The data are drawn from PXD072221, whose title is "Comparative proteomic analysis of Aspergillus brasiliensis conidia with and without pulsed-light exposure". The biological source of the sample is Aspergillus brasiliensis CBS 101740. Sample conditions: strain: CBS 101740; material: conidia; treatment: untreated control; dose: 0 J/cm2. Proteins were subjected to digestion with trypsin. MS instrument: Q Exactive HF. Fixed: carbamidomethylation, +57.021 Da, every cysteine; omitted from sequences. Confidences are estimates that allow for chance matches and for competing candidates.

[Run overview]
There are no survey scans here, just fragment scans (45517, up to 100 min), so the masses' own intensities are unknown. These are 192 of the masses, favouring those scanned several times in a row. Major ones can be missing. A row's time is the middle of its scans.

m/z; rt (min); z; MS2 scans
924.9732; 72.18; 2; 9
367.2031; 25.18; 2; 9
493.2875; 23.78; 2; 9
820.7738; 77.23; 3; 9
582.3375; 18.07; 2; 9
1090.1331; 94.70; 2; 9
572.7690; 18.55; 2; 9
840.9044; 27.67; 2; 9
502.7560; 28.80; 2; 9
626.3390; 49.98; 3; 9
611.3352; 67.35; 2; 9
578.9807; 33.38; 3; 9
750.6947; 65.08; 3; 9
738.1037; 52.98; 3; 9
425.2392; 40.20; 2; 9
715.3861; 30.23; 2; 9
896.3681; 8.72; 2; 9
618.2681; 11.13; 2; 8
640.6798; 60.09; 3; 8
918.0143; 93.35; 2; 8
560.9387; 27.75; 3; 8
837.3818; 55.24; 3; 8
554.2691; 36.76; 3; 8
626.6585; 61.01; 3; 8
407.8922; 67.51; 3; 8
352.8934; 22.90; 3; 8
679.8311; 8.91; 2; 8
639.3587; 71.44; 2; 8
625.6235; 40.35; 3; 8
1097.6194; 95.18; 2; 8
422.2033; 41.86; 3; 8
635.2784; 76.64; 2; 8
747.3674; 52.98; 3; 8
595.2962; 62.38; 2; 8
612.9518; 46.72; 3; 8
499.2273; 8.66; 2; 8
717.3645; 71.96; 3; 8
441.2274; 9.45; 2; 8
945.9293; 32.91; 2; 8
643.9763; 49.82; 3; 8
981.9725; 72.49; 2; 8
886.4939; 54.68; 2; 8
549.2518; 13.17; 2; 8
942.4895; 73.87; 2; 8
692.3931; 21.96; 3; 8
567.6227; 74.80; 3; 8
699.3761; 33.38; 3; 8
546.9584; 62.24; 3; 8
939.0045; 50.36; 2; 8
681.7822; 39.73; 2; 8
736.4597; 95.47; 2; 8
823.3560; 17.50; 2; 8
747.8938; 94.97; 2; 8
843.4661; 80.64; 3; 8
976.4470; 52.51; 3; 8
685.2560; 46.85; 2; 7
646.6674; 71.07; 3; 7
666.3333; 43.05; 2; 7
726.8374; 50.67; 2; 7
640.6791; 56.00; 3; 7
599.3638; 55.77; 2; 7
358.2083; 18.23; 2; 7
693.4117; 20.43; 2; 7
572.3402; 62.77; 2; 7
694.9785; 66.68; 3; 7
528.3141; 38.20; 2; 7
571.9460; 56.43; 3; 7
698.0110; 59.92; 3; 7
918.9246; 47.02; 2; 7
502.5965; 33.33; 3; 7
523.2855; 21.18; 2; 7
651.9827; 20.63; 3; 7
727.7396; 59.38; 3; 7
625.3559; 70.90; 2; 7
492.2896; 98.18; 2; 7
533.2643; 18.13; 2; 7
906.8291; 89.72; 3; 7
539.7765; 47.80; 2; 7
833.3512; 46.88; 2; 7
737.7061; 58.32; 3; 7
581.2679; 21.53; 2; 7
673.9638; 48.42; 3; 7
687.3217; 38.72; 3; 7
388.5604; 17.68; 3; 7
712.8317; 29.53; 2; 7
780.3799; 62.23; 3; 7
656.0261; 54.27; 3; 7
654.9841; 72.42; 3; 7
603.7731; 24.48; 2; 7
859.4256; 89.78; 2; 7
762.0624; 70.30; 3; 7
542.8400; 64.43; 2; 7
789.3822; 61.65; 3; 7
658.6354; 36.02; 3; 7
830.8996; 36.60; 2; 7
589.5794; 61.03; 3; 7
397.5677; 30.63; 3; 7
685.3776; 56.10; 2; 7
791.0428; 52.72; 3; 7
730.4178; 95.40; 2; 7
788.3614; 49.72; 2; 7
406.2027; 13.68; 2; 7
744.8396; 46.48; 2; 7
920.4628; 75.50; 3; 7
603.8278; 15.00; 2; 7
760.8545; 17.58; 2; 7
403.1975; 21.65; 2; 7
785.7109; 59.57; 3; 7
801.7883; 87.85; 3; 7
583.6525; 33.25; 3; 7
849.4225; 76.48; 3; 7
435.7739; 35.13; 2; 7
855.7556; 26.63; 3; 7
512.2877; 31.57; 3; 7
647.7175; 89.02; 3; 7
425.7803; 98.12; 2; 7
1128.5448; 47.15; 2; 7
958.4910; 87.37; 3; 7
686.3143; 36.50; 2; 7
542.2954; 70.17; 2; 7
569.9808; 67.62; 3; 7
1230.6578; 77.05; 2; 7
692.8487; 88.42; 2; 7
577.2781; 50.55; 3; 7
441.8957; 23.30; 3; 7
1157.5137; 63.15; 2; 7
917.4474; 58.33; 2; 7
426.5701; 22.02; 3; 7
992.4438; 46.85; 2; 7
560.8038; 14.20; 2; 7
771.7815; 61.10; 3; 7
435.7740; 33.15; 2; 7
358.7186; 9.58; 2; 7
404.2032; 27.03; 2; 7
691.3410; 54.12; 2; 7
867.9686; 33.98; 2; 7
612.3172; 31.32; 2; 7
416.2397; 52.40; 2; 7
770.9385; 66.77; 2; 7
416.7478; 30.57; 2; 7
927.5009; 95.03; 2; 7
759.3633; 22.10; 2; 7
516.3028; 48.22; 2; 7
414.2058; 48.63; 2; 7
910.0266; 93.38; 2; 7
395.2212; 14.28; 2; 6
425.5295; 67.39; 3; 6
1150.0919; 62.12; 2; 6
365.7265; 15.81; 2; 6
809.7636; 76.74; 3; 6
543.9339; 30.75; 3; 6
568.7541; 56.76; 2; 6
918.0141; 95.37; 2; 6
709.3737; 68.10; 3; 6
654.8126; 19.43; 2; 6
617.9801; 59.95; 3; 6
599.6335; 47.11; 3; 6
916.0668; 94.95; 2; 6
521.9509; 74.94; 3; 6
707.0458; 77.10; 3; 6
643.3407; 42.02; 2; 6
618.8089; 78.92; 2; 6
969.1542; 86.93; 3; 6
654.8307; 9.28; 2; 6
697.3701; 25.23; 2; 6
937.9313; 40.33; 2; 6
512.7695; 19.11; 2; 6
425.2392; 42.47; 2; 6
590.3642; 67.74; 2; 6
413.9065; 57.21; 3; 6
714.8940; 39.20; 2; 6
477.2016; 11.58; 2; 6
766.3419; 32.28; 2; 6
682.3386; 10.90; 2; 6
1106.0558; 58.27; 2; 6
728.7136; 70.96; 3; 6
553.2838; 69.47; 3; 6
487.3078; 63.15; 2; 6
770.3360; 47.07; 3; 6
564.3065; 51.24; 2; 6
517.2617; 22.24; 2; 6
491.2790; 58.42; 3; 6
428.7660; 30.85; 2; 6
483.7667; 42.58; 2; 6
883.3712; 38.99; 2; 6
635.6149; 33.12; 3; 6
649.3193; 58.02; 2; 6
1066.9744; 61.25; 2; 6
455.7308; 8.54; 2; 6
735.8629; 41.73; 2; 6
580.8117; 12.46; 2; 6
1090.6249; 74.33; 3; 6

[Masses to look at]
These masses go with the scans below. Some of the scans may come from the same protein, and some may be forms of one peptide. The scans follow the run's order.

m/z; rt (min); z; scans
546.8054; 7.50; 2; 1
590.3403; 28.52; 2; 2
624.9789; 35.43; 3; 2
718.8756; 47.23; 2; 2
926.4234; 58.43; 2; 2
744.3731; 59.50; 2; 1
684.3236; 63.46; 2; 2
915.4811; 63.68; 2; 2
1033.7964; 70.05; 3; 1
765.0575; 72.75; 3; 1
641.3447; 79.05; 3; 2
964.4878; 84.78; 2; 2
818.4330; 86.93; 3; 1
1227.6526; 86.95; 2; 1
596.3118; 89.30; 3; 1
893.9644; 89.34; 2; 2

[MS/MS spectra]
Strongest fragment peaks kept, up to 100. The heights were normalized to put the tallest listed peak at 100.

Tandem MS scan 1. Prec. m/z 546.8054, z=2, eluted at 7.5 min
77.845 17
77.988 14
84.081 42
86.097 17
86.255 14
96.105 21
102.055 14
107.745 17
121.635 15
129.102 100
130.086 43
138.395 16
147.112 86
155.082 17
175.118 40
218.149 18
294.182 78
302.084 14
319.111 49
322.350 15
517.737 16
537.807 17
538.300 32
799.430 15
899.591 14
Shortlist: none found

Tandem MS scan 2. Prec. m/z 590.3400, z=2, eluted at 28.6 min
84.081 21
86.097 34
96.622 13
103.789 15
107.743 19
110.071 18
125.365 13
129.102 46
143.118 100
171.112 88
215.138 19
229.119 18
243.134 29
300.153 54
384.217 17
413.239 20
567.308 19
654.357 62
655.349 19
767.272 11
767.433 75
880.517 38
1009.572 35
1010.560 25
Shortlist: {"AVELLSTYRK": 0.90}
Protein: Protein transport protein SEC24 (ASPBRDRAFT_496933, A0A1L9UNV7)
Fragment annotation: 84.08: imm(K-NH3); 86.10: imm(L/I); 129.10: y1-H2O; 143.12: a2; 171.11: b2; 215.14: int EL-CO; 229.12: int VE; 243.13: int EL; 300.15: b3; 384.22: y6++; 413.24: b4; 654.36: y5; 767.43: y6; 880.52: y7; 1009.57: y8

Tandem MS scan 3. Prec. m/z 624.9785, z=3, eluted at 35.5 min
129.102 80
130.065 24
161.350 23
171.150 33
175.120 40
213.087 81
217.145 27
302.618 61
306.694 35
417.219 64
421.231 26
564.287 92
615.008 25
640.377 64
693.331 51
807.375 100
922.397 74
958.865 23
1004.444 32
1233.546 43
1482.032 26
Shortlist: {"VGKQNLPDVDNEFNQR": 0.90}
Protein: Protein transport protein SEC24 (ASPBRDRAFT_496933, A0A1L9UNV7)
Fragment annotation: 129.10: a2; 175.12: y1; 213.09: int PD; 417.22: y3; 564.29: y4; 640.38: b6; 693.33: y5; 807.38: y6; 922.40: y7; 1004.44: y8-NH3; 1233.55: y10

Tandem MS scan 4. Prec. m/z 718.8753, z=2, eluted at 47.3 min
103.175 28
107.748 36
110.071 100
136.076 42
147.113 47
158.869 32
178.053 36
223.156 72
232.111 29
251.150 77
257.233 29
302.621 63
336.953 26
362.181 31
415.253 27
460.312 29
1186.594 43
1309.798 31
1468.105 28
Shortlist: unknown

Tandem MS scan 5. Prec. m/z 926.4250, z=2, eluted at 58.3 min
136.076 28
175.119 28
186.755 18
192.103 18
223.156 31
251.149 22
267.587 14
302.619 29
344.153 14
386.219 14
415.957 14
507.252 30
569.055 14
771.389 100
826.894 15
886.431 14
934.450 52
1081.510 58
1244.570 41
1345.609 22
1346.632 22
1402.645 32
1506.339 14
Shortlist: {"YTGGQTYFYPGWNAAR": 0.90}
Protein: Protein transport protein SEC24 (ASPBRDRAFT_496933, A0A1L9UNV7)
Fragment annotation: 136.08: imm(Y); 175.12: y1; 344.15: int TGGQ; 771.39: y7; 934.45: y8; 1081.51: y9; 1244.57: y10; 1345.61: y11

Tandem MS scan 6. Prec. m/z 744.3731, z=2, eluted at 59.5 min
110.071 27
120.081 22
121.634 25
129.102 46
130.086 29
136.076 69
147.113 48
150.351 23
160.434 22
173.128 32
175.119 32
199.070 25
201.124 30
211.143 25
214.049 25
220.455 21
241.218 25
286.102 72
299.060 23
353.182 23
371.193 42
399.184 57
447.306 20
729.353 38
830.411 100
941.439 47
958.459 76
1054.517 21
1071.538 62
Shortlist: {"ESSLLQTANSFYK": 0.90}
Protein: Protein transport protein SEC24 (ASPBRDRAFT_496933, A0A1L9UNV7)
Fragment annotation: 120.08: imm(F); 129.10: y1-H2O; 130.09: y1-NH3; 136.08: imm(Y); 147.11: y1; 173.13: int SL-CO; 199.07: b2-H2O; 201.12: int SL; 286.10: b3-H2O; 399.18: b4-H2O; 729.35: y6; 830.41: b8; 941.44: y8-NH3; 958.46: y8; 1054.52: y9-NH3; 1071.54: y9

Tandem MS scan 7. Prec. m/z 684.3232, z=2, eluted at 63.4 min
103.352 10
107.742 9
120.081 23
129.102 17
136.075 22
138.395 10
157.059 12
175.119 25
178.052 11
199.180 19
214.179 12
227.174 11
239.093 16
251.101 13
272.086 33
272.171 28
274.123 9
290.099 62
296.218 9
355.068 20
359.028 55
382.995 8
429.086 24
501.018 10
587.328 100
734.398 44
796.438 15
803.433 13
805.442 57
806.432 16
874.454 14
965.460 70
Shortlist: {"SSDLCAFPAFPR": 0.99}
Protein: Protein transport protein SEC24 (ASPBRDRAFT_496933, A0A1L9UNV7)
Fragment annotation: 120.08: imm(F); 157.06: b2-H2O; 175.12: y1; 272.09: b3-H2O; 272.17: y2; 274.12: int LC; 290.10: b3; 587.33: y5; 734.40: y6; 805.44: y7; 965.46: y8

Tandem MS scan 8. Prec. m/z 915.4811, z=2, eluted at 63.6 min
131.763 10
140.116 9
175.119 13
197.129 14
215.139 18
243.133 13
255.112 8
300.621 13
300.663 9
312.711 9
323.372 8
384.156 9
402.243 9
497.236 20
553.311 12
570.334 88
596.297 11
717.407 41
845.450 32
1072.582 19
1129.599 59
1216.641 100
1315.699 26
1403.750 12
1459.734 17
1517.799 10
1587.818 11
Shortlist: {"ELAGGSVSGGGLQFPANLR": 0.99}
Protein: Protein transport protein SEC24 (ASPBRDRAFT_496933, A0A1L9UNV7)
Fragment annotation: 175.12: y1; 215.14: a2; 243.13: b2; 402.24: y3; 497.24: b6-H2O; 553.31: y5-NH3; 570.33: y5; 596.30: b7-H2O; 717.41: y6; 845.45: y7; 1072.58: y10; 1129.60: y11; 1216.64: y12; 1315.70: y13; 1587.82: y17

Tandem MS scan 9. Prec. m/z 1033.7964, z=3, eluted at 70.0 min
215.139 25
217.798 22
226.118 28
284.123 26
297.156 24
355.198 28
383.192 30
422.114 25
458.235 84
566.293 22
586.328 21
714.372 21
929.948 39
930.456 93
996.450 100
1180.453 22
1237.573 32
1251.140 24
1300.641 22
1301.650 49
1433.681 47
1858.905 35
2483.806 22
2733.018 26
Shortlist: {"CNM[Oxidation]CNLTNDVPQAFDWDTALQKPADR as its M+3 isotope": 0.55, "anything else": 0.45}
Protein: Protein transport protein SEC24 (ASPBRDRAFT_496933, A0A1L9UNV7), if the peptide is right
Fragment annotation: 284.12: int PAD; 297.16: int PQA; 422.11: b3; 458.24: y4; 586.33: y5; 714.37: y6; 929.95: y16++; 930.46: y16++ isotope; 1300.64: y11; 1301.65: y11 isotope; 1858.91: y16

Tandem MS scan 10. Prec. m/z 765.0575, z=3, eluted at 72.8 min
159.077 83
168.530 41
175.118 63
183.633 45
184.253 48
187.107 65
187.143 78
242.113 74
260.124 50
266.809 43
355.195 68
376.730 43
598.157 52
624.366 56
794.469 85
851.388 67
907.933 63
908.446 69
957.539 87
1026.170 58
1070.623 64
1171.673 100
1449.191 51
Shortlist: {"SATLVASDDDFTLYAVTTFKK": 0.90}
Protein: V-type proton ATPase subunit C (ASPBRDRAFT_122703, A0A1L9UQ75)
Fragment annotation: 159.08: b2; 242.11: b3-H2O; 260.12: b3; 355.20: b4-H2O; 624.37: y5; 794.47: y7; 957.54: y8; 1070.62: y9; 1171.67: y10

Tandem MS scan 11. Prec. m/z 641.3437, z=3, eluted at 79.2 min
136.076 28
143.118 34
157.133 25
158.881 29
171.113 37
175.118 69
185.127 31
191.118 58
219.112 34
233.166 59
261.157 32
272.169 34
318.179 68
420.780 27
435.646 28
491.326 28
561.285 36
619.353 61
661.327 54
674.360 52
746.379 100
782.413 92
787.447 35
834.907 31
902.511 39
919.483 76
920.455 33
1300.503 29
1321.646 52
Shortlist: {"LGFIAVDSSLHYFSIPR": 0.99}
Protein: Protein transport protein SEC24 (ASPBRDRAFT_496933, A0A1L9UNV7)
Fragment annotation: 136.08: imm(Y); 143.12: a2; 157.13: int IA-CO; 171.11: b2; 175.12: y1; 185.13: int IA; 233.17: int FI-CO; 261.16: int FI; 272.17: y2; 318.18: b3; 619.35: y5; 661.33: y11++; 746.38: y13++; 782.41: y6; 1321.65: y11

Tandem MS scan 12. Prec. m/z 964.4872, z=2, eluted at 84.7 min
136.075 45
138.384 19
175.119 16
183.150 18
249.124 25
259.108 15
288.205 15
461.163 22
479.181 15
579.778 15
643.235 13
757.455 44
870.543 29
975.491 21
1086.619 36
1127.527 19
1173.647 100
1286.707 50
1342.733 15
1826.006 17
Shortlist: {"EFSDYLSSEIGLEAVLR": 0.99}
Protein: Protein transport protein SEC24 (ASPBRDRAFT_496933, A0A1L9UNV7)
Fragment annotation: 136.08: imm(Y); 175.12: y1; 249.12: a2; 259.11: b2-H2O; 288.21: y2; 461.16: b4-H2O; 479.18: b4; 757.46: y7; 870.54: y8; 1086.62: y10; 1173.65: y11

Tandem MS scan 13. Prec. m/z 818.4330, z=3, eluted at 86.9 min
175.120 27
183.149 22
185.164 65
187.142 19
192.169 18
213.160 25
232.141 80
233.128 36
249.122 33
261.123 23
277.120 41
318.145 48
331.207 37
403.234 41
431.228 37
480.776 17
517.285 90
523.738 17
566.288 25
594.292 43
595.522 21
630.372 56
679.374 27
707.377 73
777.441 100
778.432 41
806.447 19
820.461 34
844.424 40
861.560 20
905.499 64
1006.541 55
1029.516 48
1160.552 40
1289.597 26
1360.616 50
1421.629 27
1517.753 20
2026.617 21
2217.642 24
Shortlist: {"IVPYGLYLIDDGQTQFLWVGR": 0.99}
Protein: Protein transport protein SEC24 (ASPBRDRAFT_496933, A0A1L9UNV7)
Fragment annotation: 175.12: y1; 185.16: a2; 213.16: b2; 232.14: y2; 233.13: int PY-CO; 261.12: int PY; 318.15: int PYG; 331.21: y3; 431.23: int PYGL; 517.29: y4; 594.29: int PYGLY; 630.37: y5; 707.38: int PYGLYL; 777.44: y6; 806.45: b7; 905.50: y7; 1006.54: y8; 1517.75: y13-NH3

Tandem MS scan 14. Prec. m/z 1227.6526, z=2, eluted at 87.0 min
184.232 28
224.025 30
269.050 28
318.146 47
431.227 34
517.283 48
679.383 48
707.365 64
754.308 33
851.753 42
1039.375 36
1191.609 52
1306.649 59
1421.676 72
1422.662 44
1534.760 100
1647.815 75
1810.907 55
Shortlist: {"IVPYGLYLIDDGQTQFLWVGR as its M+1 isotope": 0.90}
Protein: Protein transport protein SEC24 (ASPBRDRAFT_496933, A0A1L9UNV7)
Fragment annotation: 318.15: int PYG; 431.23: int PYGL; 517.28: y4; 1306.65: y11; 1421.68: y12; 1534.76: y13; 1810.91: y15

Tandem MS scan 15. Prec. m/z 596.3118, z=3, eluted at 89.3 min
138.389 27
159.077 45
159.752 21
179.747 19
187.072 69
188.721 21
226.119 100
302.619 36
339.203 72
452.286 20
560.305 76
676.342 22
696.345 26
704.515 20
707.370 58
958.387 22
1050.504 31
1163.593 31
Shortlist: {"DAVPQLIEDVFGLQDK": 0.90}
Protein: Protein transport protein SEC24 (ASPBRDRAFT_496933, A0A1L9UNV7)
Fragment annotation: 159.08: a2; 187.07: b2; 226.12: int PQ; 339.20: int PQL; 452.29: int PQLI; 560.31: y5; 707.37: y6; 1050.50: y9; 1163.59: y10

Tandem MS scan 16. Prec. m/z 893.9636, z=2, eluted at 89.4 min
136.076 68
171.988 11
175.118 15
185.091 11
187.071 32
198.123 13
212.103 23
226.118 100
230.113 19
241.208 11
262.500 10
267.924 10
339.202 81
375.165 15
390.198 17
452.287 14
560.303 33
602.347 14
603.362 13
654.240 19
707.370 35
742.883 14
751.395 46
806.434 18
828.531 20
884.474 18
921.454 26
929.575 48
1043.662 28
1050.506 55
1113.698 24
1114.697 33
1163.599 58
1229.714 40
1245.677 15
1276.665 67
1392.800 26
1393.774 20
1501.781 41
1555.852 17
The same neutral mass as scan 15, at another charge and at about the same time. The peaks in common include scan 15's b2, y5, y6, y9 and y10.
Shortlist: {"DAVPQLIEDVFGLQDK": 0.99}
Protein: Protein transport protein SEC24 (ASPBRDRAFT_496933, A0A1L9UNV7)
Fragment annotation: 187.07: b2; 339.20: int PQL; 390.20: y3; 452.29: int PQLI; 560.30: y5; 707.37: y6; 742.88: y13-NH3++; 751.40: y13++; 806.43: y7; 921.45: y8; 1050.51: y9; 1163.60: y10; 1276.67: y11; 1501.78: y13

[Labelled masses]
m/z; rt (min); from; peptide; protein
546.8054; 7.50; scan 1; unknown; -
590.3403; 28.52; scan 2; AVELLSTYRK; Protein transport protein SEC24 (A0A1L9UNV7)
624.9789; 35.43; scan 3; VGKQNLPDVDNEFNQR; Protein transport protein SEC24 (A0A1L9UNV7)
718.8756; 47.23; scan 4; unknown; -
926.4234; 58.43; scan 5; YTGGQTYFYPGWNAAR; Protein transport protein SEC24 (A0A1L9UNV7)
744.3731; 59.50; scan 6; ESSLLQTANSFYK; Protein transport protein SEC24 (A0A1L9UNV7)
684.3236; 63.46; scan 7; SSDLCAFPAFPR; Protein transport protein SEC24 (A0A1L9UNV7)
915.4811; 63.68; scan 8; ELAGGSVSGGGLQFPANLR; Protein transport protein SEC24 (A0A1L9UNV7)
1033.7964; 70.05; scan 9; CNM[Oxidation]CNLTNDVPQAFDWDTALQKPADR as its M+3 isotope (uncertain); Protein transport protein SEC24 (A0A1L9UNV7), if the peptide is right
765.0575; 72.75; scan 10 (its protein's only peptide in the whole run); SATLVASDDDFTLYAVTTFKK; V-type proton ATPase subunit C (A0A1L9UQ75) (rests on one peptide)
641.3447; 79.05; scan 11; LGFIAVDSSLHYFSIPR; Protein transport protein SEC24 (A0A1L9UNV7)
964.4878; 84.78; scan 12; EFSDYLSSEIGLEAVLR; Protein transport protein SEC24 (A0A1L9UNV7)
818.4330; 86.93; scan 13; IVPYGLYLIDDGQTQFLWVGR; Protein transport protein SEC24 (A0A1L9UNV7)
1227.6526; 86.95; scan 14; IVPYGLYLIDDGQTQFLWVGR as its M+1 isotope; Protein transport protein SEC24 (A0A1L9UNV7)
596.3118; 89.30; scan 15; DAVPQLIEDVFGLQDK; Protein transport protein SEC24 (A0A1L9UNV7)
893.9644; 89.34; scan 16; DAVPQLIEDVFGLQDK; Protein transport protein SEC24 (A0A1L9UNV7)

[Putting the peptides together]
- Scans 2, 3, 5, 6, 7, 8, 11, 12, 13, 14, 15 and 16: 10 peptides of Protein transport protein SEC24 (ASPBRDRAFT_496933, A0A1L9UNV7). These scans cover residues 359-375, 481-493, 527-542, 552-568, 588-599, 688-716, 798-834 and 839-854 of its 919 residues. Scan 9 may belong here too.